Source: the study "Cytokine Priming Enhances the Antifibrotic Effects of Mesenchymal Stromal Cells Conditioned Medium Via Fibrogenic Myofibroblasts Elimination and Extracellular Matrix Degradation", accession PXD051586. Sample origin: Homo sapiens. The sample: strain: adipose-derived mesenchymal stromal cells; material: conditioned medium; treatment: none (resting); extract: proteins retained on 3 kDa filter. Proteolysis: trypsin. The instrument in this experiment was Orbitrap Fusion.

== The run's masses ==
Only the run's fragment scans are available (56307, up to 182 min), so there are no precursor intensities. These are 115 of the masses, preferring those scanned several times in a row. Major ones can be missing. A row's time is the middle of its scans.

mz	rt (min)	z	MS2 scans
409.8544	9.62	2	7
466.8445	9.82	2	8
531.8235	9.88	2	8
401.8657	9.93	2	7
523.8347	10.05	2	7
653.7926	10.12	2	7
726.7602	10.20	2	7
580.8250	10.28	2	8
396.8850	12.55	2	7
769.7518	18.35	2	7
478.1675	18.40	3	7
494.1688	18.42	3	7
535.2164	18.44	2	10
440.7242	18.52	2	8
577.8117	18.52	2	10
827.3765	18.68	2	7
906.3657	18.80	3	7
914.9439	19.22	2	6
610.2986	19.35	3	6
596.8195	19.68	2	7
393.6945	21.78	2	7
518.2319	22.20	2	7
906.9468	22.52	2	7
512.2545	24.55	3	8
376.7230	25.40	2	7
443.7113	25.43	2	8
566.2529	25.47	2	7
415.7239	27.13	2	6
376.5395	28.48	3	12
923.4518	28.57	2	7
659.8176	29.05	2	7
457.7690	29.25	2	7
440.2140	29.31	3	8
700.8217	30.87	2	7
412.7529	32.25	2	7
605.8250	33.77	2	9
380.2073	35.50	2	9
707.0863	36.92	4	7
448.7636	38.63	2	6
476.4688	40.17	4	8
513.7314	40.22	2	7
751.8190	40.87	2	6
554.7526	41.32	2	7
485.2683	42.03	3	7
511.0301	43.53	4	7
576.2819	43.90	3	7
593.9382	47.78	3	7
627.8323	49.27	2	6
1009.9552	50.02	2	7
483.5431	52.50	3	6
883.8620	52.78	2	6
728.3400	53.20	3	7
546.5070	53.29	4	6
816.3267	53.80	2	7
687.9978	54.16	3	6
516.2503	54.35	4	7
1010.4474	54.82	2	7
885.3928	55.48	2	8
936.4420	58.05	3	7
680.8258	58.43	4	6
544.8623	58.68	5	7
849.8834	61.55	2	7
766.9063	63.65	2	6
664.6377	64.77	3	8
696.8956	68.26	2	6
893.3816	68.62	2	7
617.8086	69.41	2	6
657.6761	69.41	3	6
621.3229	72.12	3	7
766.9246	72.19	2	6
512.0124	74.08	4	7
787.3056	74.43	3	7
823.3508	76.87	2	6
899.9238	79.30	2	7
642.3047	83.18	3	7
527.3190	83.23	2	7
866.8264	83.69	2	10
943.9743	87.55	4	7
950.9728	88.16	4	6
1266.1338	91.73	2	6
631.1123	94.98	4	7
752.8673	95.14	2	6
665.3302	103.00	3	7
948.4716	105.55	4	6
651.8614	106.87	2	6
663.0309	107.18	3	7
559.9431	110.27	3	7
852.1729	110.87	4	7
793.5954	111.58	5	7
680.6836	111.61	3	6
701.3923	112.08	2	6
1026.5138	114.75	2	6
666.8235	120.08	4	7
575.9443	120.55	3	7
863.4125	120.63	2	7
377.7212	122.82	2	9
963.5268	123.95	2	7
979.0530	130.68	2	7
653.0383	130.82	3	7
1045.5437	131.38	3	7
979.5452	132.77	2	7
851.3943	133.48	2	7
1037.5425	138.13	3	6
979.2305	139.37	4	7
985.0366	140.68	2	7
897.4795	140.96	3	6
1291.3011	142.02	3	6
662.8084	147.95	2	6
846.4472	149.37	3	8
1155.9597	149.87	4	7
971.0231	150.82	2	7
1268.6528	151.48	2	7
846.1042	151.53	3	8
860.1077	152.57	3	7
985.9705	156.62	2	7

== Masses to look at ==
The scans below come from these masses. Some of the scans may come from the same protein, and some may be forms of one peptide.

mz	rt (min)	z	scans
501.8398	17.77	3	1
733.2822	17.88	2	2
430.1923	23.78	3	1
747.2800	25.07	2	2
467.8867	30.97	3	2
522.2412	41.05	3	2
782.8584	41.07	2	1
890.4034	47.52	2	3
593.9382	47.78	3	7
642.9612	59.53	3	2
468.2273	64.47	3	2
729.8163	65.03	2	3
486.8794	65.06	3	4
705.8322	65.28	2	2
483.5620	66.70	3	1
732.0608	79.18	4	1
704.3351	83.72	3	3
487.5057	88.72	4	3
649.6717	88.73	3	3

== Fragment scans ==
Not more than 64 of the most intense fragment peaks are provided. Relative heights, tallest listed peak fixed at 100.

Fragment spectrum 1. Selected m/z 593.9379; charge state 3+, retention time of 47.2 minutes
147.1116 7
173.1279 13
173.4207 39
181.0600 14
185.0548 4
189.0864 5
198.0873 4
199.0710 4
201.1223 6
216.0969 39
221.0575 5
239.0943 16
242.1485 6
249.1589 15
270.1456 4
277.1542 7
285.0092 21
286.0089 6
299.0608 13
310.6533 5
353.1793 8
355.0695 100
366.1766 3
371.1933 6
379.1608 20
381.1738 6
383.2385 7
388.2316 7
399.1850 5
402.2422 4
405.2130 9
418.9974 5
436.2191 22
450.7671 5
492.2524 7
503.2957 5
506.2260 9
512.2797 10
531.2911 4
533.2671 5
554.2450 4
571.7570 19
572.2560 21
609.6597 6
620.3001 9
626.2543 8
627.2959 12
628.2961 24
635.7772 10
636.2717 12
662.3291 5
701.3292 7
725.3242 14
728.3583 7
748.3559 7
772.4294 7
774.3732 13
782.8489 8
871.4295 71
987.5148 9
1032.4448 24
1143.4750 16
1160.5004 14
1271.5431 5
Annotation: 147.11 is y1, 383.24 is y3, 512.28 is y4, 774.37 is y6, 871.43 is y7, 436.22 is y7^2+, 1032.44 is y8, 1160.50 is y9, 701.33 is y11^2+, 782.85 is y12^2+, 216.10 is b2, 379.16 is b3, 492.25 is b4, 620.30 is b5, 748.36 is b6, 1143.48 is y9-NH3, 571.76 is y9-H2O^2+, 1271.54 is y10-NH3, 635.78 is y10-H2O^2+, 636.27 is y10-NH3^2+, 198.09 is b2-H2O, 199.07 is b2-NH3, 242.15 is internal LQ, 249.16 is internal YL-CO, 277.15 is internal YL, 366.18 is internal EHV, 405.21 is internal QYL, 533.27 is internal QYLQ, 626.25 is internal PFDEH, 725.32 is internal PFDEHV, 572.26 is y9-H2O^2+ M+1
Putative IDs:
  SQYLQQC(cm)PFDEHVK (firm, 99%)
Protein: Albumin (ALB, P02769, Bos taurus), a common contaminant

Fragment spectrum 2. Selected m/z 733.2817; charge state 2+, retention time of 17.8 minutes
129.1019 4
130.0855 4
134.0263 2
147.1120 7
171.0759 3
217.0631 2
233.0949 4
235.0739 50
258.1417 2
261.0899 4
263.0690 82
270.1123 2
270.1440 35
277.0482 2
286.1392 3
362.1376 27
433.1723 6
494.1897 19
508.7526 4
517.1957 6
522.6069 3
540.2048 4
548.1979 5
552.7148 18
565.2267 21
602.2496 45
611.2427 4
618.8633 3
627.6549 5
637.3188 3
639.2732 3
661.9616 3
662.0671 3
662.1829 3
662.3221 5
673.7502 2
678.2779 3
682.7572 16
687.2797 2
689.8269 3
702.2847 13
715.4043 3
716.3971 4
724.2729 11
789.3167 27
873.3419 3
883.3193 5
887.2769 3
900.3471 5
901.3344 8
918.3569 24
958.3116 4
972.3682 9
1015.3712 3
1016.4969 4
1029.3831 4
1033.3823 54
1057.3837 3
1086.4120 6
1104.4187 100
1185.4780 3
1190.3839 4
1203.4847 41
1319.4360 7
Annotation: 147.11 is y1, 494.19 is y4, 565.23 is y5, 702.28 is y6, 789.32 is y7, 918.36 is y8, 1033.38 is y9, 517.20 is y9^2+, 1104.42 is y10, 552.71 is y10^2+, 1203.48 is y11, 602.25 is y11^2+, 682.76 is y12^2+, 263.07 is b2, 362.14 is b3, 433.17 is b4, 548.20 is b5, 901.33 is b8, 972.37 is b9, 1029.38 is b10, 1319.44 is b12, 129.10 is y1-H2O, 130.09 is y1-NH3, 258.14 is y2-H2O, 900.35 is y8-H2O, 1015.37 is y9-H2O, 1086.41 is y10-H2O, 1185.48 is y11-H2O, 673.75 is y12-H2O^2+, 883.32 is b8-H2O, 235.07 is a2, 873.34 is a8, 724.27 is precursor-H2O^2+, 233.09 is internal C(cm)V-CO, 261.09 is internal C(cm)V, 286.14 is internal VAD
Putative IDs:
  TC(cm)VADESHAGC(cm)EK (firm, 99%)
Protein: Albumin (ALB, P02769, Bos taurus), a common contaminant

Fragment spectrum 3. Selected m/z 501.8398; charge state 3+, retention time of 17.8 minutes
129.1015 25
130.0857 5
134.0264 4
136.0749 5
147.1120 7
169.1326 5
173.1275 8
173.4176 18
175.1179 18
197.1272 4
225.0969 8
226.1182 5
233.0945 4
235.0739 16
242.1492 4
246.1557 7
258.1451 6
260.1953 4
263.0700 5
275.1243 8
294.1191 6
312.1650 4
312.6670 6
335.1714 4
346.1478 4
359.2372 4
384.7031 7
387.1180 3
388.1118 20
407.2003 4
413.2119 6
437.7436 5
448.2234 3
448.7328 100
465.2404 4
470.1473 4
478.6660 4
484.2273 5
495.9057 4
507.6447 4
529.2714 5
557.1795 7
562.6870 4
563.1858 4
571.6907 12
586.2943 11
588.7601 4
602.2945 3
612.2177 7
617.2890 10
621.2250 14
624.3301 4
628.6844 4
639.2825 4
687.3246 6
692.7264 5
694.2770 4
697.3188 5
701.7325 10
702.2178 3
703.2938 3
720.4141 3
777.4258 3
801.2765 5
Compared with scan 2, this peptide measures about 37.95 Da heavier. Shared peaks include scan 2's b2 and y1. Moved by the same mass, divided by the ion's charge: scan 2's y10^2+ to 571.69, y11^2+ to 621.23, y12^2+ to 701.73.
Annotation: 147.11 is y1, 571.69 is y10^2+, 621.23 is y11^2+, 701.73 is y12^2+, 263.07 is b2, 470.15 is b8^2+, 129.10 is y1-H2O, 130.09 is y1-NH3, 258.15 is y2-H2O, 562.69 is y10-H2O^2+, 612.22 is y11-H2O^2+, 692.73 is y12-H2O^2+, 235.07 is a2, 563.19 is y10-H2O^2+ M+1
Putative IDs:
  TC(cm)VADESHAGC(cm)EK with a calcium ion in place of two protons (+37.947 Da) (unlocalised) (good, 90%)
Protein: Albumin (ALB, P02769, Bos taurus), a common contaminant

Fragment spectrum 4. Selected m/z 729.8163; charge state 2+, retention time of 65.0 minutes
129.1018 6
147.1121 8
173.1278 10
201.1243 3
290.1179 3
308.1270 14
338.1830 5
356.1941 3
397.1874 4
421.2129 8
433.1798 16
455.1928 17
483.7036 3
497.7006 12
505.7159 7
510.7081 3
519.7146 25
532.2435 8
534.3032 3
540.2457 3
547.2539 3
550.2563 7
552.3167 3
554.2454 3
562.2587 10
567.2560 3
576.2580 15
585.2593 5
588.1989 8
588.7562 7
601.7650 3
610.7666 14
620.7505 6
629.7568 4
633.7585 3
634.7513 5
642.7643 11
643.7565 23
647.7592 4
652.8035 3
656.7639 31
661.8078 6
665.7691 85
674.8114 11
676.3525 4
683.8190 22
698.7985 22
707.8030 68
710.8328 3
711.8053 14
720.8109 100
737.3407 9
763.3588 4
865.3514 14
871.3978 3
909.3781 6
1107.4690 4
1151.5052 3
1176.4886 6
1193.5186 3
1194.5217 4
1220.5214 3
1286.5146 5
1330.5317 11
Annotation: 147.11 is y1, 308.13 is y2, 421.21 is y3, 550.26 is y4, 510.71 is y8^2+, 629.76 is y10^2+, 201.12 is b2, 338.18 is b3, 552.32 is b5, 909.38 is b8, 455.19 is b8^2+, 519.71 is b9^2+, 1151.51 is b10, 576.26 is b10^2+, 656.76 is b11^2+, 129.10 is y1-H2O, 290.12 is y2-H2O, 532.24 is y4-H2O, 620.75 is y10-H2O^2+, 534.30 is b5-H2O, 567.26 is b10-H2O^2+, 647.76 is b11-H2O^2+, 173.13 is a2, 720.81 is precursor-H2O^2+
Putative IDs:
  SLHTLFGDELC(cm)K and a calcium ion in place of two protons (+37.947 Da), position not fixed by the fragments (good, 90%)
Protein: Albumin (ALB, P02769, Bos taurus), a common contaminant

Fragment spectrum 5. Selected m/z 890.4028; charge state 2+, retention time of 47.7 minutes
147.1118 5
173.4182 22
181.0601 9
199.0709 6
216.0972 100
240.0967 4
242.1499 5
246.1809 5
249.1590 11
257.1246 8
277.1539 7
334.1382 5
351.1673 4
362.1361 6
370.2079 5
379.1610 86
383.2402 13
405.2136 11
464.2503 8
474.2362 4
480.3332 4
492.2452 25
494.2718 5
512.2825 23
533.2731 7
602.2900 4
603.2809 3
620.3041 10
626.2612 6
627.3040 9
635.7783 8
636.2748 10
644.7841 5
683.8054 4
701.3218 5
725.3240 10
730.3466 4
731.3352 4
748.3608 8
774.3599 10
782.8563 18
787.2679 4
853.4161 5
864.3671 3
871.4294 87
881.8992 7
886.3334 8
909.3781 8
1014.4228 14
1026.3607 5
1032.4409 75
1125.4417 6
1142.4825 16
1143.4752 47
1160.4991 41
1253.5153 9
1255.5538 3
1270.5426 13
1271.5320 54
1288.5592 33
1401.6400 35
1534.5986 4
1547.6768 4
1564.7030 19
The same neutral mass as scan 1, at another charge. Recurring here: that scan's y1, y3, y4, y7, y8, y9, y11^2+ and y12^2+.
Annotation: 147.11 is y1, 246.18 is y2, 383.24 is y3, 512.28 is y4, 627.30 is y5, 871.43 is y7, 1032.44 is y8, 1160.50 is y9, 1288.56 is y10, 644.78 is y10^2+, 1401.64 is y11, 701.32 is y11^2+, 1564.70 is y12, 782.86 is y12^2+, 216.10 is b2, 379.16 is b3, 492.25 is b4, 620.30 is b5, 748.36 is b6, 909.38 is b7, 494.27 is y4-H2O, 853.42 is y7-H2O, 1014.42 is y8-H2O, 1142.48 is y9-H2O, 1143.48 is y9-NH3, 1270.54 is y10-H2O, 1271.53 is y10-NH3, 635.78 is y10-H2O^2+, 636.27 is y10-NH3^2+, 1547.68 is y12-NH3, 199.07 is b2-NH3, 362.14 is b3-NH3, 474.24 is b4-H2O, 602.29 is b5-H2O, 603.28 is b5-NH3, 730.35 is b6-H2O, 731.34 is b6-NH3, 351.17 is a3, 464.25 is a4, 881.90 is precursor-NH3^2+, 242.15 is internal LQ, 249.16 is internal YL-CO, 257.12 is internal QQ, 277.15 is internal YL, 370.21 is internal LQQ, 405.21 is internal QYL, 533.27 is internal QYLQ, 725.32 is internal PFDEHV
Putative IDs:
  SQYLQQC(cm)PFDEHVK (firm, 99%)
Protein: Albumin (ALB, P02769, Bos taurus), a common contaminant

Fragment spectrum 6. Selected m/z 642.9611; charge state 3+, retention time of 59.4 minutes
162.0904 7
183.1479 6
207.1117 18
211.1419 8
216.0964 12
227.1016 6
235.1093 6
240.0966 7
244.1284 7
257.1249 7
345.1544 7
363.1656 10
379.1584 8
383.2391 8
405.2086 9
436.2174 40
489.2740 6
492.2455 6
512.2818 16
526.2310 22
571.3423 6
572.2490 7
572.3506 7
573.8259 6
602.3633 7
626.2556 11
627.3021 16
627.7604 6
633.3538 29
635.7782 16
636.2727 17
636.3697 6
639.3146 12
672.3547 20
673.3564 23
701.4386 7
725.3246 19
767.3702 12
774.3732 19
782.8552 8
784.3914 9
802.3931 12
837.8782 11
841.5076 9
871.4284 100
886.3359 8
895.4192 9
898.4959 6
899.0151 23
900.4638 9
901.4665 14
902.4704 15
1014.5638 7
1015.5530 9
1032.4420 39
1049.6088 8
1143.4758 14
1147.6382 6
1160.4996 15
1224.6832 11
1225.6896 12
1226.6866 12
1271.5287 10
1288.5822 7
Relative to scan 1, the neutral mass is about 147.07 Da heavier. Shared peaks include that scan's y3, y4, y6, y7, y7^2+, y8, y9 and y12^2+. Moved by the same mass: scan 1's b2 to 363.17 (b3 here), b3 to 526.23 (b4 here), b4 to 639.31 (b5 here), b5 to 767.37 (b6 here).
Annotation: 383.24 is y3, 512.28 is y4, 627.30 is y5, 774.37 is y6, 871.43 is y7, 436.22 is y7^2+, 1032.44 is y8, 1160.50 is y9, 782.86 is y12^2+, 235.11 is b2, 363.17 is b3, 526.23 is b4, 639.31 is b5, 767.37 is b6, 1143.48 is y9-NH3, 1271.53 is y10-NH3, 635.78 is y10-H2O^2+, 636.27 is y10-NH3^2+, 837.88 is y13-H2O^2+, 345.15 is b3-H2O, 207.11 is a2, 216.10 is internal SQ, 257.12 is internal QQ, 379.16 is internal SQY, 492.25 is internal SQYL, 626.26 is internal PFDEH, 725.32 is internal PFDEHV
Putative IDs:
  FSQYLQQC(cm)PFDEHVK (firm, 99%)
Protein: Albumin (ALB, P02769, Bos taurus), a common contaminant

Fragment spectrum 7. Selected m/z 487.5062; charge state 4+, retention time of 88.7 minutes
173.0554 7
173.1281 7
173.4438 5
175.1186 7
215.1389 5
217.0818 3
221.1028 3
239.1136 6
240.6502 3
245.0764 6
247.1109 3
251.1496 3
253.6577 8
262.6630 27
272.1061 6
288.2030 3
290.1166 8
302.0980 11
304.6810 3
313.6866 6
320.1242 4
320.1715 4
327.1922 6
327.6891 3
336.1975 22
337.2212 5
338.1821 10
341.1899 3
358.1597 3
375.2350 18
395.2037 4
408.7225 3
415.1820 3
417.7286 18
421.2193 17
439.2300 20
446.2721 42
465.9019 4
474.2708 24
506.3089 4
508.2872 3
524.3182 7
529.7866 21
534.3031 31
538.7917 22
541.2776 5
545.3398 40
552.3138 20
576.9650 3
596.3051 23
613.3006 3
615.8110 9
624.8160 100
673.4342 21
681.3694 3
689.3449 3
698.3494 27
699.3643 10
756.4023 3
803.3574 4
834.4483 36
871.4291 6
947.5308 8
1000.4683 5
Annotation: 175.12 is y1, 288.20 is y2, 375.24 is y3, 446.27 is y4, 545.34 is y5, 673.43 is y6, 337.22 is y6^2+, 834.45 is y7, 417.73 is y7^2+, 947.53 is y8, 474.27 is y8^2+, 538.79 is y9^2+, 596.31 is y10^2+, 624.82 is y11^2+, 698.35 is y12^2+, 465.90 is y12^3+, 338.18 is b3, 439.23 is b4, 552.31 is b5, 756.40 is b7, 871.43 is b8, 1000.47 is b9, 408.72 is y7-H2O^2+, 529.79 is y9-H2O^2+, 615.81 is y11-H2O^2+, 689.34 is y12-H2O^2+, 320.17 is b3-H2O, 421.22 is b4-H2O, 534.30 is b5-H2O, 681.37 is b6-H2O, 341.19 is b6-H2O^2+, 173.13 is a2, 524.32 is a5, 173.06 is internal GD, 215.14 is internal TL, 217.08 is internal DE-CO, 221.10 is internal HT-H2O, 239.11 is internal HT, 245.08 is internal DE, 251.15 is internal LH, 290.12 is internal C(cm)K, 302.10 is internal GDE, 320.12 is internal FGD, 358.16 is internal DEL, 415.18 is internal GDEL
Putative IDs:
  SLHTLFGDELC(cm)KVASLR (firm, 99%)
Protein: Albumin (ALB, P02769, Bos taurus), a common contaminant

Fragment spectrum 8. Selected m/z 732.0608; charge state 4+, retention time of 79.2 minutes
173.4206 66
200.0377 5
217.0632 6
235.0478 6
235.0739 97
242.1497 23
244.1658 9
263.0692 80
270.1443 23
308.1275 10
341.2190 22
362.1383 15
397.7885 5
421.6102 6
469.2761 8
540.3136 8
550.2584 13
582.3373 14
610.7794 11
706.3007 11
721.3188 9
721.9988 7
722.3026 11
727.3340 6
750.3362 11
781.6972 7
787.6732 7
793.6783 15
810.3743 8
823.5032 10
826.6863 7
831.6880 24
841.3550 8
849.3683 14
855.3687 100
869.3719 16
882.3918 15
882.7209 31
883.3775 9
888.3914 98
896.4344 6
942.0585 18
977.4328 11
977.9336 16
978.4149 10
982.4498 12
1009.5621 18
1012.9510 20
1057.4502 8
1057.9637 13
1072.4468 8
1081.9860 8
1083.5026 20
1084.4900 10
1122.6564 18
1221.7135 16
Annotation: 308.13 is y2, 550.26 is y4, 722.30 is y6, 869.37 is y7, 982.45 is y8, 1083.50 is y9, 610.78 is y10^2+, 977.43 is y16^2+, 1012.95 is y17^2+, 721.32 is y18^3+, 750.34 is y19^3+, 831.69 is y21^3+, 855.37 is y22^3+, 888.39 is y23^3+, 942.06 is y24^3+, 263.07 is b2, 362.14 is b3, 235.07 is a2, 977.93 is y16^2+ M+1
Putative IDs:
  TC(cm)VADESHAGC(cm)EK(cm)SLHTLFGDELC(cm)K (fair, 70%)
Protein: Albumin (ALB, P02769, Bos taurus), a common contaminant, if the peptide is right

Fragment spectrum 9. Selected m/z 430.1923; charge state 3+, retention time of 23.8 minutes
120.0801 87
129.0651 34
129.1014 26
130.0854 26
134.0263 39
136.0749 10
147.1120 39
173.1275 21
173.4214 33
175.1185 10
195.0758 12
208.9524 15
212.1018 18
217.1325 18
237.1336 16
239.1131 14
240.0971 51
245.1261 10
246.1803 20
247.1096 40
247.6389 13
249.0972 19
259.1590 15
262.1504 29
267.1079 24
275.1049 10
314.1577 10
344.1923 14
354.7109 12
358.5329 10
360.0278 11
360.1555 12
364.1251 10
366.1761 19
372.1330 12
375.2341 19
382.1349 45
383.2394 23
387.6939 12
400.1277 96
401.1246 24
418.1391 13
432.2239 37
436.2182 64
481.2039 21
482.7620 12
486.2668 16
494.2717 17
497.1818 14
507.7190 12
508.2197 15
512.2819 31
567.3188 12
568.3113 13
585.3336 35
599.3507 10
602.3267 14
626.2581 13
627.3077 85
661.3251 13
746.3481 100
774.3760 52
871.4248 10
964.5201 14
Compared with scan 5, the neutral mass is about 491.24 Da lighter. Shared peaks include scan 5's y1, y2, y3, y4, y5 and y7. Moved by the same mass: that scan's b7 to 418.14 (b3 here).
Annotation: 147.11 is y1, 246.18 is y2, 383.24 is y3, 512.28 is y4, 627.31 is y5, 314.16 is y5^2+, 774.38 is y6, 387.69 is y6^2+, 871.42 is y7, 436.22 is y7^2+, 418.14 is b3, 129.10 is y1-H2O, 130.09 is y1-NH3, 494.27 is y4-H2O, 247.64 is y4-H2O^2+, 507.72 is y8-H2O^2+, 239.11 is b2-H2O, 240.10 is b2-NH3, 400.13 is b3-H2O, 497.18 is b4-H2O, 217.13 is internal PF-CO, 237.13 is internal HV, 245.13 is internal PF, 249.10 is internal EH-H2O, 267.11 is internal EH, 360.16 is internal PFD, 364.13 is internal DEH-H2O, 366.18 is internal EHV, 382.13 is internal DEH, 481.20 is internal DEHV, 626.26 is internal PFDEH, 120.08 is imm. F, 508.22 is y8-H2O^2+ M+1
Putative IDs:
  QQC(cm)PFDEHVK (firm, 99%)
Protein: Albumin (ALB, P02769, Bos taurus), a common contaminant

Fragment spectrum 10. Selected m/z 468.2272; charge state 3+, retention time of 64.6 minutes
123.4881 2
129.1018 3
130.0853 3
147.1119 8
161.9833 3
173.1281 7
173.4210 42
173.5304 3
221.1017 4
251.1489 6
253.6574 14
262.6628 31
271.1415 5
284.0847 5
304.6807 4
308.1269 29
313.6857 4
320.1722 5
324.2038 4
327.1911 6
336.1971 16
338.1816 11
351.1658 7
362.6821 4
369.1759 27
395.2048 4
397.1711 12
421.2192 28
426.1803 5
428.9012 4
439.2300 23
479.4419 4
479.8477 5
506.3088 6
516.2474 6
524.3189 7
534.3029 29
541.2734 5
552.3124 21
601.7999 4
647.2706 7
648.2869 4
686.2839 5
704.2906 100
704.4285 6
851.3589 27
Relative to scan 4, this peptide measures about 55.96 Da lighter. Recurring here: that scan's b3, b5, y1 and y2.
Annotation: 147.11 is y1, 308.13 is y2, 647.27 is y5, 704.29 is y6, 851.36 is y7, 426.18 is y7^2+, 338.18 is b3, 439.23 is b4, 552.31 is b5, 129.10 is y1-H2O, 130.09 is y1-NH3, 686.28 is y6-H2O, 320.17 is b3-H2O, 534.30 is b5-H2O, 173.13 is a2, 524.32 is a5, 251.15 is internal LH, 284.08 is internal GD(-h2o)E, 397.17 is internal GD(-h2o)EL
Putative IDs:
  SLHTLFGD(-h2o)ELC(cm)K (tentative, 55%)
  SLHTLFGDE(-h2o)LC(cm)K (speculative, 30%)
Positional isomers that this scan does not fully resolve.
Protein: Albumin (ALB, P02769, Bos taurus), a common contaminant

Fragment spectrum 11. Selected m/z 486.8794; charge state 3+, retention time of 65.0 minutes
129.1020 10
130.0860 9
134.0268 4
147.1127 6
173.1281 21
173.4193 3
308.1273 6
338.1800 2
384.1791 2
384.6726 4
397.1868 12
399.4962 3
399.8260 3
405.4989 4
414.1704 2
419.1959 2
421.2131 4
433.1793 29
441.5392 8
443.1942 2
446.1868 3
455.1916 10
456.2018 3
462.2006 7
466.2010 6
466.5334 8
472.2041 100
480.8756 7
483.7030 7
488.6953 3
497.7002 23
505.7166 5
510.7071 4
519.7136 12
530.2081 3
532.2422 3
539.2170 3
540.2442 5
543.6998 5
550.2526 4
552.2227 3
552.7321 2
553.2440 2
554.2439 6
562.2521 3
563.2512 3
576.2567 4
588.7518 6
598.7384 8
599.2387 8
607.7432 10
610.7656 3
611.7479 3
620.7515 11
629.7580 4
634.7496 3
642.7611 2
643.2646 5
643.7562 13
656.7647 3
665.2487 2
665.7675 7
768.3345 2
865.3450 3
Same neutral mass as scan 4, in a different charge state and at about the same time. Recurring here: that scan's b10^2+, b11^2+, y1, y2, y3, y4, y8^2+ and y10^2+.
Annotation: 147.11 is y1, 308.13 is y2, 421.21 is y3, 550.25 is y4, 510.71 is y8^2+, 629.76 is y10^2+, 338.18 is b3, 455.19 is b8^2+, 519.71 is b9^2+, 576.26 is b10^2+, 656.76 is b11^2+, 129.10 is y1-H2O, 130.09 is y1-NH3, 532.24 is y4-H2O, 552.22 is y9-H2O^2+, 620.75 is y10-H2O^2+, 446.19 is b8-H2O^2+, 173.13 is a2, 480.88 is precursor-H2O^3+
Putative IDs:
  SLHTLFGDELC(cm)K plus a calcium ion in place of two protons (+37.947 Da), site not determined (good, 90%)
Protein: Albumin (ALB, P02769, Bos taurus), a common contaminant

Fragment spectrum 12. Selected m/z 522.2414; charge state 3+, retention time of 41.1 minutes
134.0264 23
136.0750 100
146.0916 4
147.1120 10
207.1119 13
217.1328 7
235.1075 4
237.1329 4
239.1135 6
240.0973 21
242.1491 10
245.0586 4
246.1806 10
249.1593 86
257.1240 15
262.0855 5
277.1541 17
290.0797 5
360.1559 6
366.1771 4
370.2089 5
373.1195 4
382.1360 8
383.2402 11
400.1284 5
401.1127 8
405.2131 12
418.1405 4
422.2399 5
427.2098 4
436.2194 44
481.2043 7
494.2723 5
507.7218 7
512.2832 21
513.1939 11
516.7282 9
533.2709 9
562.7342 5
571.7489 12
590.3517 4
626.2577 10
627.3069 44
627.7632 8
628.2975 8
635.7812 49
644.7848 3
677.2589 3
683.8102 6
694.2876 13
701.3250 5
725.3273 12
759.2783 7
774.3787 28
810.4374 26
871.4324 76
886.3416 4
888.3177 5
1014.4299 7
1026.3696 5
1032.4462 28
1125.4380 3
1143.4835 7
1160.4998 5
Against scan 5, the neutral mass is about 215.09 Da lighter. Recurring here: that scan's y3, y4, y5, y7, y8, y9, y10^2+ and y11^2+. Moved by the same mass: that scan's b4 to 277.15 (b2 here), b5 to 405.21 (b3 here), b6 to 533.27 (b4 here), b7 to 694.29 (b5 here).
Annotation: 147.11 is y1, 246.18 is y2, 383.24 is y3, 512.28 is y4, 627.31 is y5, 774.38 is y6, 871.43 is y7, 436.22 is y7^2+, 1032.45 is y8, 516.73 is y8^2+, 1160.50 is y9, 644.78 is y10^2+, 701.33 is y11^2+, 277.15 is b2, 405.21 is b3, 533.27 is b4, 694.29 is b5, 494.27 is y4-H2O, 427.21 is y7-H2O^2+, 1014.43 is y8-H2O, 507.72 is y8-H2O^2+, 1143.48 is y9-NH3, 571.75 is y9-H2O^2+, 635.78 is y10-H2O^2+, 677.26 is b5-NH3, 249.16 is a2, 237.13 is internal HV, 242.15 is internal LQ, 257.12 is internal QQ, 262.09 is internal QC(cm)-CO, 290.08 is internal QC(cm), 360.16 is internal PFD, 366.18 is internal EHV, 370.21 is internal LQQ, 382.14 is internal DEH, 418.14 is internal QQC(cm), 481.20 is internal DEHV, 626.26 is internal PFDEH, 725.33 is internal PFDEHV, 136.08 is imm. Y
Putative IDs:
  YLQQC(cm)PFDEHVK (firm, 99%)
Protein: Albumin (ALB, P02769, Bos taurus), a common contaminant

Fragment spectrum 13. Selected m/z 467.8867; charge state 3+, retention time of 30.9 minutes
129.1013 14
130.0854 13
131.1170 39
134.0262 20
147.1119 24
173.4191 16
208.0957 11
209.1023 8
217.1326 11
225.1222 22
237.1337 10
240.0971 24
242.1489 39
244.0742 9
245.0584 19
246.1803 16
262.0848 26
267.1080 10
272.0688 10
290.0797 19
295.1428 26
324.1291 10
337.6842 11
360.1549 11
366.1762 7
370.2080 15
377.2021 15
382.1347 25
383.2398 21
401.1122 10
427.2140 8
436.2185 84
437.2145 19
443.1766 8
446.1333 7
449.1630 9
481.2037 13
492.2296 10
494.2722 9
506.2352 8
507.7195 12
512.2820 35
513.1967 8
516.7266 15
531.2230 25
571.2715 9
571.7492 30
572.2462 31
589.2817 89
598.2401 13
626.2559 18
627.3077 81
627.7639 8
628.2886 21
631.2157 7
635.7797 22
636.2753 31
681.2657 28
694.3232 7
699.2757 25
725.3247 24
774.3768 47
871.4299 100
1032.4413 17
Compared with scan 9, the neutral mass is about 113.08 Da heavier. Recurring here: that scan's y1, y2, y3, y4, y5, y6, y7 and y7^2+. Shifted by that mass: scan 9's b3 to 531.22 (b4 here).
Annotation: 147.11 is y1, 246.18 is y2, 383.24 is y3, 512.28 is y4, 627.31 is y5, 774.38 is y6, 871.43 is y7, 436.22 is y7^2+, 1032.44 is y8, 516.73 is y8^2+, 242.15 is b2, 370.21 is b3, 531.22 is b4, 129.10 is y1-H2O, 130.09 is y1-NH3, 494.27 is y4-H2O, 427.21 is y7-H2O^2+, 507.72 is y8-H2O^2+, 571.75 is y9-H2O^2+, 572.25 is y9-NH3^2+, 635.78 is y10-H2O^2+, 636.28 is y10-NH3^2+, 225.12 is b2-NH3, 237.13 is internal HV, 262.08 is internal QC(cm)-CO, 267.11 is internal EH, 290.08 is internal QC(cm), 360.15 is internal PFD, 366.18 is internal EHV, 382.13 is internal DEH, 481.20 is internal DEHV, 626.26 is internal PFDEH, 725.32 is internal PFDEHV
Putative IDs:
  LQQC(cm)PFDEHVK (firm, 99%)
Protein: Albumin (ALB, P02769, Bos taurus), a common contaminant

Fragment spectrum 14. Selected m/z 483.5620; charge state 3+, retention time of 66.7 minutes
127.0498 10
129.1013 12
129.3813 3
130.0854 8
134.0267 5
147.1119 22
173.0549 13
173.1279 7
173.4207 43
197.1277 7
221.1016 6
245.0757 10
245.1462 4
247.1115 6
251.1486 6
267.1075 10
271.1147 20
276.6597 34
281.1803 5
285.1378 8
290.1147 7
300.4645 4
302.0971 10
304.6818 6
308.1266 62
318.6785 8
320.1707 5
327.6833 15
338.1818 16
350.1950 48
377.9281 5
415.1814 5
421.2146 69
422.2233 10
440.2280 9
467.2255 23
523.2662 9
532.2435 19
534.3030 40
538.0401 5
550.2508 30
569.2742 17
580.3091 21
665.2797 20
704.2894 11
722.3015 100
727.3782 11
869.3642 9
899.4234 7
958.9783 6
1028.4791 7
Relative to scan 11, this peptide measures about 9.95 Da lighter. The peaks in common include scan 11's b3, y1, y2, y3 and y4.
Annotation: 147.11 is y1, 308.13 is y2, 421.21 is y3, 550.25 is y4, 665.28 is y5, 722.30 is y6, 869.36 is y7, 338.18 is b3, 467.23 is b4, 580.31 is b5, 727.38 is b6, 899.42 is b8, 1028.48 is b9, 129.10 is y1-H2O, 130.09 is y1-NH3, 290.11 is y2-H2O, 532.24 is y4-H2O, 704.29 is y6-H2O, 320.17 is b3-H2O, 173.13 is a2, 173.05 is internal GD, 245.08 is internal DE, 251.15 is internal LH, 267.11 is internal HT(fo), 302.10 is internal GDE, 415.18 is internal GDEL
Putative IDs:
  SLHT(fo)LFGDELC(cm)K (good, 85%)
Protein: Albumin (ALB, P02769, Bos taurus), a common contaminant

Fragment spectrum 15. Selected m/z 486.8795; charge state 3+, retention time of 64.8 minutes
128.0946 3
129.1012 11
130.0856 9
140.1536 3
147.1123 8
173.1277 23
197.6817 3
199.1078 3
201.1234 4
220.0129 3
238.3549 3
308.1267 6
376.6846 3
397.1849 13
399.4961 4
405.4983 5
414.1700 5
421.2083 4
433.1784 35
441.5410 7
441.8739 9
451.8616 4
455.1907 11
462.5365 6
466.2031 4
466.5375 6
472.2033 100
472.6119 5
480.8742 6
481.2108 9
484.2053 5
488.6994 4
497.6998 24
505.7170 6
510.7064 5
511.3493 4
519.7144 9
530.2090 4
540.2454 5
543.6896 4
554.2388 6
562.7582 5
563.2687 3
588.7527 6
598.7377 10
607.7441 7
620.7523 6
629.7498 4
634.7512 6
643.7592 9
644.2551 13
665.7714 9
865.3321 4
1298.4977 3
The same precursor as scan 11 and at about the same time. The peaks in common include scan 11's b8^2+, b9^2+, y1, y2, y3, y8^2+ and y10^2+.
Annotation: 147.11 is y1, 308.13 is y2, 421.21 is y3, 510.71 is y8^2+, 629.75 is y10^2+, 201.12 is b2, 455.19 is b8^2+, 519.71 is b9^2+, 129.10 is y1-H2O, 130.09 is y1-NH3, 620.75 is y10-H2O^2+, 173.13 is a2, 480.87 is precursor-H2O^3+, 481.21 is precursor-NH3^3+
Putative IDs:
  SLHTLFGDELC(cm)K with a calcium ion in place of two protons (+37.947 Da) (unlocalised) (good, 90%)
Protein: Albumin (ALB, P02769, Bos taurus), a common contaminant

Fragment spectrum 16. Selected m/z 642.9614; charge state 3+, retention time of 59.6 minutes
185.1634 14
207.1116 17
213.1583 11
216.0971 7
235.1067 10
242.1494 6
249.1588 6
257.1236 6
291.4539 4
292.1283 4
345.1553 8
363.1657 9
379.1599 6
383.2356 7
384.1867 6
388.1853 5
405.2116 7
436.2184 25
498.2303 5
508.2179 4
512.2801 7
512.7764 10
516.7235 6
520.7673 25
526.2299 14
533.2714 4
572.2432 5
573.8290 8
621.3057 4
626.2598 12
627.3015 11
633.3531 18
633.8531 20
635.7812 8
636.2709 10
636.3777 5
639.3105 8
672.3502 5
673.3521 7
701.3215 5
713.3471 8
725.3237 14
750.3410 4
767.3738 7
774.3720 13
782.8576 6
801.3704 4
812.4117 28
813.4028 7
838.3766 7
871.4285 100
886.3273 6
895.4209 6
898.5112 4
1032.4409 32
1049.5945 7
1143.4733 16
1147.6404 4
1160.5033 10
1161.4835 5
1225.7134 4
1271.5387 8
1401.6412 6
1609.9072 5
The same precursor as scan 6 and at about the same time. Shared peaks include that scan's y4, y5, y6, y7, y7^2+, y8, y9 and y12^2+.
Annotation: 383.24 is y3, 512.28 is y4, 627.30 is y5, 774.37 is y6, 871.43 is y7, 436.22 is y7^2+, 1032.44 is y8, 516.72 is y8^2+, 1160.50 is y9, 1401.64 is y11, 701.32 is y11^2+, 782.86 is y12^2+, 235.11 is b2, 363.17 is b3, 526.23 is b4, 639.31 is b5, 767.37 is b6, 895.42 is b7, 1143.47 is y9-NH3, 572.24 is y9-NH3^2+, 1271.54 is y10-NH3, 635.78 is y10-H2O^2+, 636.27 is y10-NH3^2+, 838.38 is y13-NH3^2+, 345.16 is b3-H2O, 508.22 is b4-H2O, 621.31 is b5-H2O, 750.34 is b6-NH3, 207.11 is a2, 498.23 is a4, 216.10 is internal SQ, 242.15 is internal LQ, 257.12 is internal QQ, 292.13 is internal QY, 379.16 is internal SQY, 405.21 is internal QYL, 533.27 is internal QYLQ, 725.32 is internal PFDEHV
Putative IDs:
  FSQYLQQC(cm)PFDEHVK (firm, 99%)
Protein: Albumin (ALB, P02769, Bos taurus), a common contaminant

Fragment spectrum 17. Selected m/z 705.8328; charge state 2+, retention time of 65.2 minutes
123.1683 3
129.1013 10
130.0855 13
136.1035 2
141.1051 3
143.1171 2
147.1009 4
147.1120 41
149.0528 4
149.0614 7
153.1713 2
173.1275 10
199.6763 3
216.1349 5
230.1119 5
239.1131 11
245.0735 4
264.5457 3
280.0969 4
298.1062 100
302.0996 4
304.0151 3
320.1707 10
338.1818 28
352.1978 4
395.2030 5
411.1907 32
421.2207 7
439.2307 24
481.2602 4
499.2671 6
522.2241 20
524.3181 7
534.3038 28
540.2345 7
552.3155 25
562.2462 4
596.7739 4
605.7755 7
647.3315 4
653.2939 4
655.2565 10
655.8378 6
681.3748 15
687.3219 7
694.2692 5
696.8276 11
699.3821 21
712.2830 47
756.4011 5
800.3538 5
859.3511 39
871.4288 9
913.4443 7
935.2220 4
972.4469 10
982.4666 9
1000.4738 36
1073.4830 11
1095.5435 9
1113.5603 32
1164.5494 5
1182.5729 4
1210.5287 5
Relative to scan 11, the neutral mass is about 47.97 Da lighter. Recurring here: scan 11's b3 and y1. Shifted by that mass, divided by the ion's charge: that scan's y10^2+ to 605.78.
Annotation: 147.11 is y1, 298.11 is y2, 411.19 is y3, 540.23 is y4, 655.26 is y5, 712.28 is y6, 859.35 is y7, 972.45 is y8, 1073.48 is y9, 1210.53 is y10, 605.78 is y10^2+, 338.18 is b3, 439.23 is b4, 552.32 is b5, 699.38 is b6, 756.40 is b7, 871.43 is b8, 1000.47 is b9, 1113.56 is b10, 129.10 is y1-H2O, 130.09 is y1-NH3, 280.10 is y2-H2O, 522.22 is y4-H2O, 694.27 is y6-H2O, 596.77 is y10-H2O^2+, 320.17 is b3-H2O, 421.22 is b4-H2O, 534.30 is b5-H2O, 681.37 is b6-H2O, 982.47 is b9-H2O, 1095.54 is b10-H2O, 173.13 is a2, 524.32 is a5, 696.83 is precursor-H2O^2+, 239.11 is internal HT, 302.10 is internal GDE, 352.20 is internal LHT, 499.27 is internal HTLF
Putative IDs:
  SLHTLFGDELC(triox)K (good, 90%)
Protein: Albumin (ALB, P02769, Bos taurus), a common contaminant

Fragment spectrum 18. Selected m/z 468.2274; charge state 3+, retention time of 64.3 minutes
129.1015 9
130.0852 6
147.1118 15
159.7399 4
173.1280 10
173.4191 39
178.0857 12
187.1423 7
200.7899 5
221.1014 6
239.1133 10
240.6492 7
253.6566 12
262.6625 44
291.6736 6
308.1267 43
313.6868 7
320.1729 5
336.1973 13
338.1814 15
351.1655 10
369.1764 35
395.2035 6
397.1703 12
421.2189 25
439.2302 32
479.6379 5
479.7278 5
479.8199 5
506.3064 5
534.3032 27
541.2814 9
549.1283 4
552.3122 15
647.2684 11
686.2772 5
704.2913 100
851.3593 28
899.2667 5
Relative to scan 17, the neutral mass is about 7.99 Da lighter. Recurring here: scan 17's b3, b4, b5 and y1. Moved by the same mass: scan 17's y5 to 647.27, y6 to 704.29, y7 to 851.36.
Annotation: 147.11 is y1, 308.13 is y2, 647.27 is y5, 704.29 is y6, 851.36 is y7, 338.18 is b3, 439.23 is b4, 552.31 is b5, 129.10 is y1-H2O, 130.09 is y1-NH3, 686.28 is y6-H2O, 320.17 is b3-H2O, 534.30 is b5-H2O, 173.13 is a2, 221.10 is internal HT-H2O, 239.11 is internal HT, 397.17 is internal GD(-h2o)EL
Putative IDs:
  SLHTLFGD(-h2o)ELC(cm)K (tentative, 55%)
  SLHTLFGDE(-h2o)LC(cm)K (speculative, 30%)
Positional isomers that this scan does not fully resolve.
Protein: Albumin (ALB, P02769, Bos taurus), a common contaminant

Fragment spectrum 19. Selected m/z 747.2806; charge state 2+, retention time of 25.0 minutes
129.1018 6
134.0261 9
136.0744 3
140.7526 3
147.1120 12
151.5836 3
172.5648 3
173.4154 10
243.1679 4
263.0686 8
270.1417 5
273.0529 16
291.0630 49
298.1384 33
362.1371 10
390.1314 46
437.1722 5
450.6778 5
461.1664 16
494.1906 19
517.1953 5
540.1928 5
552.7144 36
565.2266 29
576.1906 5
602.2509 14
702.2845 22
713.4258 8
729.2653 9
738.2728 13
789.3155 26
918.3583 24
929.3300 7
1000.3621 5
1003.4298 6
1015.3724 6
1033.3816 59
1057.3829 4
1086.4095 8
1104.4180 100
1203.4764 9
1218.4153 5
Relative to scan 2, the neutral mass is about 28.00 Da heavier. The peaks in common include that scan's y7, y8, y9, y9^2+, y10, y10^2+, y11 and y11^2+. Moved by the same mass: that scan's b2 to 291.06, b3 to 390.13, b4 to 461.17, b5 to 576.19, b8 to 929.33.
Annotation: 147.11 is y1, 437.17 is y3, 494.19 is y4, 565.23 is y5, 702.28 is y6, 789.32 is y7, 918.36 is y8, 1033.38 is y9, 517.20 is y9^2+, 1104.42 is y10, 552.71 is y10^2+, 1203.48 is y11, 602.25 is y11^2+, 291.06 is b2, 390.13 is b3, 461.17 is b4, 576.19 is b5, 929.33 is b8, 1000.36 is b9, 1057.38 is b10, 129.10 is y1-H2O, 450.68 is y8-H2O^2+, 1015.37 is y9-H2O, 1086.41 is y10-H2O, 273.05 is b2-H2O, 263.07 is a2, 362.14 is a3, 738.27 is precursor-H2O^2+
Putative IDs:
  (fo)-TC(cm)VADESHAGC(cm)EK (fair, 80%)
  T(fo)C(cm)VADESHAGC(cm)EK (speculative, 10%)
Positional isomers that this scan does not fully resolve.
Protein: Albumin (ALB, P02769, Bos taurus), a common contaminant

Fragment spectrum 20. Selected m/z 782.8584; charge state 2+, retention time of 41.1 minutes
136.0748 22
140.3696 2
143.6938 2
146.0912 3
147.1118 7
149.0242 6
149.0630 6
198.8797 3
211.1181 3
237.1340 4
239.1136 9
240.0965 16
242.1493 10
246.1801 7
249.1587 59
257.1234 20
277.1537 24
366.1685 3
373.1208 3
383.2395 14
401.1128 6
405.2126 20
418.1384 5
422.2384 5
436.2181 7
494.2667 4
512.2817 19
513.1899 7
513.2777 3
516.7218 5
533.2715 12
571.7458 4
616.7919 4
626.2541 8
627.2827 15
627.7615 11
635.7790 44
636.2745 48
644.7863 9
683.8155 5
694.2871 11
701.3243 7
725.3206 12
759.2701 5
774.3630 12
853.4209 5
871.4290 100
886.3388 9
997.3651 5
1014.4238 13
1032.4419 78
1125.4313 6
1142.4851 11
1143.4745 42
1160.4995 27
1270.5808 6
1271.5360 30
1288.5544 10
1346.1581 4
Same neutral mass as scan 12, at another charge and at about the same time. Shared peaks include that scan's y4, y7, y7^2+, y8, y8^2+, y9, y10^2+ and y11^2+.
Annotation: 147.11 is y1, 246.18 is y2, 383.24 is y3, 512.28 is y4, 871.43 is y7, 436.22 is y7^2+, 1032.44 is y8, 516.72 is y8^2+, 1160.50 is y9, 1288.55 is y10, 644.79 is y10^2+, 701.32 is y11^2+, 277.15 is b2, 405.21 is b3, 533.27 is b4, 694.29 is b5, 494.27 is y4-H2O, 853.42 is y7-H2O, 1014.42 is y8-H2O, 1142.49 is y9-H2O, 1143.47 is y9-NH3, 571.75 is y9-H2O^2+, 1271.54 is y10-NH3, 635.78 is y10-H2O^2+, 636.27 is y10-NH3^2+, 249.16 is a2, 237.13 is internal HV, 242.15 is internal LQ, 257.12 is internal QQ, 418.14 is internal QQC(cm), 626.25 is internal PFDEH, 725.32 is internal PFDEHV, 136.07 is imm. Y
Putative IDs:
  YLQQC(cm)PFDEHVK (firm, 99%)
Protein: Albumin (ALB, P02769, Bos taurus), a common contaminant

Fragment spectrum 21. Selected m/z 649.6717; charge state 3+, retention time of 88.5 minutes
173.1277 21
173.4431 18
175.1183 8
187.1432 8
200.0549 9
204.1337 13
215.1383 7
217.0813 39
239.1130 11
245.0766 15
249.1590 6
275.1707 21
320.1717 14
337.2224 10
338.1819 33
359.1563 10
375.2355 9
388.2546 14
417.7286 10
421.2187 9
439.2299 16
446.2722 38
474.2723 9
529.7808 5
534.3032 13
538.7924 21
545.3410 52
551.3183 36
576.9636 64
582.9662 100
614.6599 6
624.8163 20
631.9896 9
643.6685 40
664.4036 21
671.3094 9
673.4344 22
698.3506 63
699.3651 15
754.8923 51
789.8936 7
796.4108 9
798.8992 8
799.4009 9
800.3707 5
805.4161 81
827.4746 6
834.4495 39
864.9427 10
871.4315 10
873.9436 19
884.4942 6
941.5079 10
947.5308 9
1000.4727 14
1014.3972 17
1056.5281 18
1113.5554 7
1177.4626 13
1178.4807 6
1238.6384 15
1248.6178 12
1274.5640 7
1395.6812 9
Same neutral mass as scan 7, at another charge and at about the same time. Recurring here: that scan's y6^2+, y7, y7^2+, y8, y8^2+, y9^2+, y11^2+ and y12^2+.
Annotation: 175.12 is y1, 375.24 is y3, 446.27 is y4, 545.34 is y5, 673.43 is y6, 337.22 is y6^2+, 834.45 is y7, 417.73 is y7^2+, 947.53 is y8, 474.27 is y8^2+, 538.79 is y9^2+, 1248.62 is y11, 624.82 is y11^2+, 1395.68 is y12, 698.35 is y12^2+, 754.89 is y13^2+, 805.42 is y14^2+, 873.94 is y15^2+, 582.97 is y15^3+, 338.18 is b3, 439.23 is b4, 871.43 is b8, 1000.47 is b9, 1113.56 is b10, 1274.56 is b11, 796.41 is y14-H2O^2+, 864.94 is y15-H2O^2+, 320.17 is b3-H2O, 421.22 is b4-H2O, 534.30 is b5-H2O, 173.13 is a2, 643.67 is precursor-H2O^3+, 187.14 is internal TL-CO, 215.14 is internal TL, 217.08 is internal DE-CO, 239.11 is internal HT, 245.08 is internal DE
Putative IDs:
  SLHTLFGDELC(cm)KVASLR (firm, 99%)
Protein: Albumin (ALB, P02769, Bos taurus), a common contaminant

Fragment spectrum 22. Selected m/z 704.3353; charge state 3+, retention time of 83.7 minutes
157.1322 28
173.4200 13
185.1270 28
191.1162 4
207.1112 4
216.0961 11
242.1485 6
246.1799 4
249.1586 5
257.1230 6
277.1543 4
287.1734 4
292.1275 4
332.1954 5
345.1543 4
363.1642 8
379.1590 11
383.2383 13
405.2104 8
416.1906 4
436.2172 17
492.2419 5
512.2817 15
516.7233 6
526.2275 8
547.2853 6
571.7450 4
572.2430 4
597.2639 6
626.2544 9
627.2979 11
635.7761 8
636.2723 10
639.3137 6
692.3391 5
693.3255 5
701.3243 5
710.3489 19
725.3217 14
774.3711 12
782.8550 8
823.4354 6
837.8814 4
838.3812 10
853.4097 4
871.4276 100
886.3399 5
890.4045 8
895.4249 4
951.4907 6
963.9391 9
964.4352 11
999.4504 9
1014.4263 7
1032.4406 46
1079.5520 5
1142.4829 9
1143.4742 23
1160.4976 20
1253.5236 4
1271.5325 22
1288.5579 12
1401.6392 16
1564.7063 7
Compared with scan 16, this peptide measures about 184.12 Da heavier. Recurring here: scan 16's y7, y7^2+, y8, y8^2+, y9, y11, y11^2+ and y12^2+. Shifted by that mass: that scan's b3 to 547.29 (b5 here), b4 to 710.35 (b6 here), b5 to 823.44 (b7 here), b6 to 951.49 (b8 here), b7 to 1079.55 (b9 here).
Annotation: 246.18 is y2, 383.24 is y3, 512.28 is y4, 774.37 is y6, 871.43 is y7, 436.22 is y7^2+, 1032.44 is y8, 516.72 is y8^2+, 1160.50 is y9, 1288.56 is y10, 1401.64 is y11, 701.32 is y11^2+, 1564.71 is y12, 782.86 is y12^2+, 890.40 is y14^2+, 963.94 is y15^2+, 999.45 is y16^2+, 185.13 is b2, 332.20 is b3, 547.29 is b5, 710.35 is b6, 823.44 is b7, 951.49 is b8, 1079.55 is b9, 853.41 is y7-H2O, 1014.43 is y8-H2O, 1142.48 is y9-H2O, 1143.47 is y9-NH3, 571.75 is y9-H2O^2+, 572.24 is y9-NH3^2+, 1271.53 is y10-NH3, 635.78 is y10-H2O^2+, 636.27 is y10-NH3^2+, 837.88 is y13-H2O^2+, 692.34 is b6-H2O, 693.33 is b6-NH3, 157.13 is a2, 216.10 is internal SQ, 242.15 is internal LQ, 249.16 is internal YL-CO, 257.12 is internal QQ, 277.15 is internal YL, 292.13 is internal QY, 345.15 is internal FSQ-H2O, 363.16 is internal FSQ, 379.16 is internal SQY, 405.21 is internal QYL, 492.24 is internal SQYL, 526.23 is internal FSQY, 626.25 is internal PFDEH, 725.32 is internal PFDEHV, 964.44 is y15^2+ M+1
Putative IDs:
  IAFSQYLQQC(cm)PFDEHVK (firm, 99%)
Protein: Albumin (ALB, P02769, Bos taurus), a common contaminant

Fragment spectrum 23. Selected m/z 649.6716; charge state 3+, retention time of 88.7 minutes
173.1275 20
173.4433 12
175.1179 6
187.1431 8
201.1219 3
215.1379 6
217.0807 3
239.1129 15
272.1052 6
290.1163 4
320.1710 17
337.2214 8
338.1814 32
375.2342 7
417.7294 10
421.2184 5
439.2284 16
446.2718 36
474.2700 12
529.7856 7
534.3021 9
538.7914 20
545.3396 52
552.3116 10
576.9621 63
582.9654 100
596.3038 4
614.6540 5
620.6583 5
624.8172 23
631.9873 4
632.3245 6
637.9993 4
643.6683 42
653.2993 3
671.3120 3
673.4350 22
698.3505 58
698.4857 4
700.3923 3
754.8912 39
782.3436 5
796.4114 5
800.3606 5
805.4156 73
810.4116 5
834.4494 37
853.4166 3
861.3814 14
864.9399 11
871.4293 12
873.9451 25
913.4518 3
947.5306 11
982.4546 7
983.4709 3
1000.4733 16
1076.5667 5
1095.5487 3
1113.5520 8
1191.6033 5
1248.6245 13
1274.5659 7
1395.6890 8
Same precursor as scan 21 and at about the same time. Recurring here: that scan's y11, y11^2+, y12, y12^2+, y13^2+, y14^2+, y15^2+ and y15^3+.
Annotation: 175.12 is y1, 375.23 is y3, 446.27 is y4, 545.34 is y5, 673.44 is y6, 337.22 is y6^2+, 834.45 is y7, 417.73 is y7^2+, 947.53 is y8, 474.27 is y8^2+, 1076.57 is y9, 538.79 is y9^2+, 1191.60 is y10, 596.30 is y10^2+, 1248.62 is y11, 624.82 is y11^2+, 1395.69 is y12, 698.35 is y12^2+, 754.89 is y13^2+, 805.42 is y14^2+, 873.95 is y15^2+, 582.97 is y15^3+, 620.66 is y16^3+, 201.12 is b2, 338.18 is b3, 439.23 is b4, 552.31 is b5, 871.43 is b8, 1000.47 is b9, 1113.55 is b10, 1274.57 is b11, 529.79 is y9-H2O^2+, 796.41 is y14-H2O^2+, 864.94 is y15-H2O^2+, 320.17 is b3-H2O, 421.22 is b4-H2O, 534.30 is b5-H2O, 853.42 is b8-H2O, 982.45 is b9-H2O, 1095.55 is b10-H2O, 173.13 is a2, 643.67 is precursor-H2O^3+, 187.14 is internal TL-CO, 215.14 is internal TL, 239.11 is internal HT, 290.12 is internal C(cm)K
Putative IDs:
  SLHTLFGDELC(cm)KVASLR (firm, 99%)
Protein: Albumin (ALB, P02769, Bos taurus), a common contaminant

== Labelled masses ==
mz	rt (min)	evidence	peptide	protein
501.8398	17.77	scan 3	TC(cm)VADESHAGC(cm)EK, carrying a calcium ion in place of two protons (+37.947 Da) at an undetermined site	ALB of Bos taurus, a contaminant
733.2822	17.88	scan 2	TC(cm)VADESHAGC(cm)EK	ALB of Bos taurus, a contaminant
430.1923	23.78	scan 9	QQC(cm)PFDEHVK	ALB of Bos taurus, a contaminant
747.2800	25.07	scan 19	(fo)-TC(cm)VADESHAGC(cm)EK (site uncertain)	ALB of Bos taurus, a contaminant
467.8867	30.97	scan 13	LQQC(cm)PFDEHVK	ALB of Bos taurus, a contaminant
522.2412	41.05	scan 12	YLQQC(cm)PFDEHVK	ALB of Bos taurus, a contaminant
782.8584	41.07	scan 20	YLQQC(cm)PFDEHVK	ALB of Bos taurus, a contaminant
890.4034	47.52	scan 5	SQYLQQC(cm)PFDEHVK	ALB of Bos taurus, a contaminant
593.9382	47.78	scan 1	SQYLQQC(cm)PFDEHVK	ALB of Bos taurus, a contaminant
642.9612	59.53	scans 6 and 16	FSQYLQQC(cm)PFDEHVK	ALB of Bos taurus, a contaminant
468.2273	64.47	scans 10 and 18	SLHTLFGD(-h2o)ELC(cm)K (site uncertain)	ALB of Bos taurus, a contaminant
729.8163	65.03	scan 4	SLHTLFGDELC(cm)K + a calcium ion in place of two protons (+37.947 Da) (site open)	ALB of Bos taurus, a contaminant
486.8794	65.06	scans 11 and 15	SLHTLFGDELC(cm)K plus a calcium ion in place of two protons (+37.947 Da), site not determined	ALB of Bos taurus, a contaminant
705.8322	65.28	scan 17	SLHTLFGDELC(triox)K	ALB of Bos taurus, a contaminant
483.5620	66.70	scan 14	SLHT(fo)LFGDELC(cm)K	ALB of Bos taurus, a contaminant
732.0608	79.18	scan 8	TC(cm)VADESHAGC(cm)EK(cm)SLHTLFGDELC(cm)K (uncertain)	ALB of Bos taurus, a contaminant, if the peptide is right
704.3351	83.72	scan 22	IAFSQYLQQC(cm)PFDEHVK	ALB of Bos taurus, a contaminant
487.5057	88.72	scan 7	SLHTLFGDELC(cm)KVASLR	ALB of Bos taurus, a contaminant
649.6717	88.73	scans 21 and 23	SLHTLFGDELC(cm)KVASLR	ALB of Bos taurus, a contaminant

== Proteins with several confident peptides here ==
- Scans 1, 2, 3, 4, 5, 6, 7, 9, 10, 11, 12, 13, 14, 15, 16, 17, 18, 19, 20, 21, 22 and 23: 9 peptides of Albumin (ALB, P02769, Bos taurus), a common contaminant. These scans cover residues 49-65 and 76-105 of its 607 residues. Scan 8 may belong here too.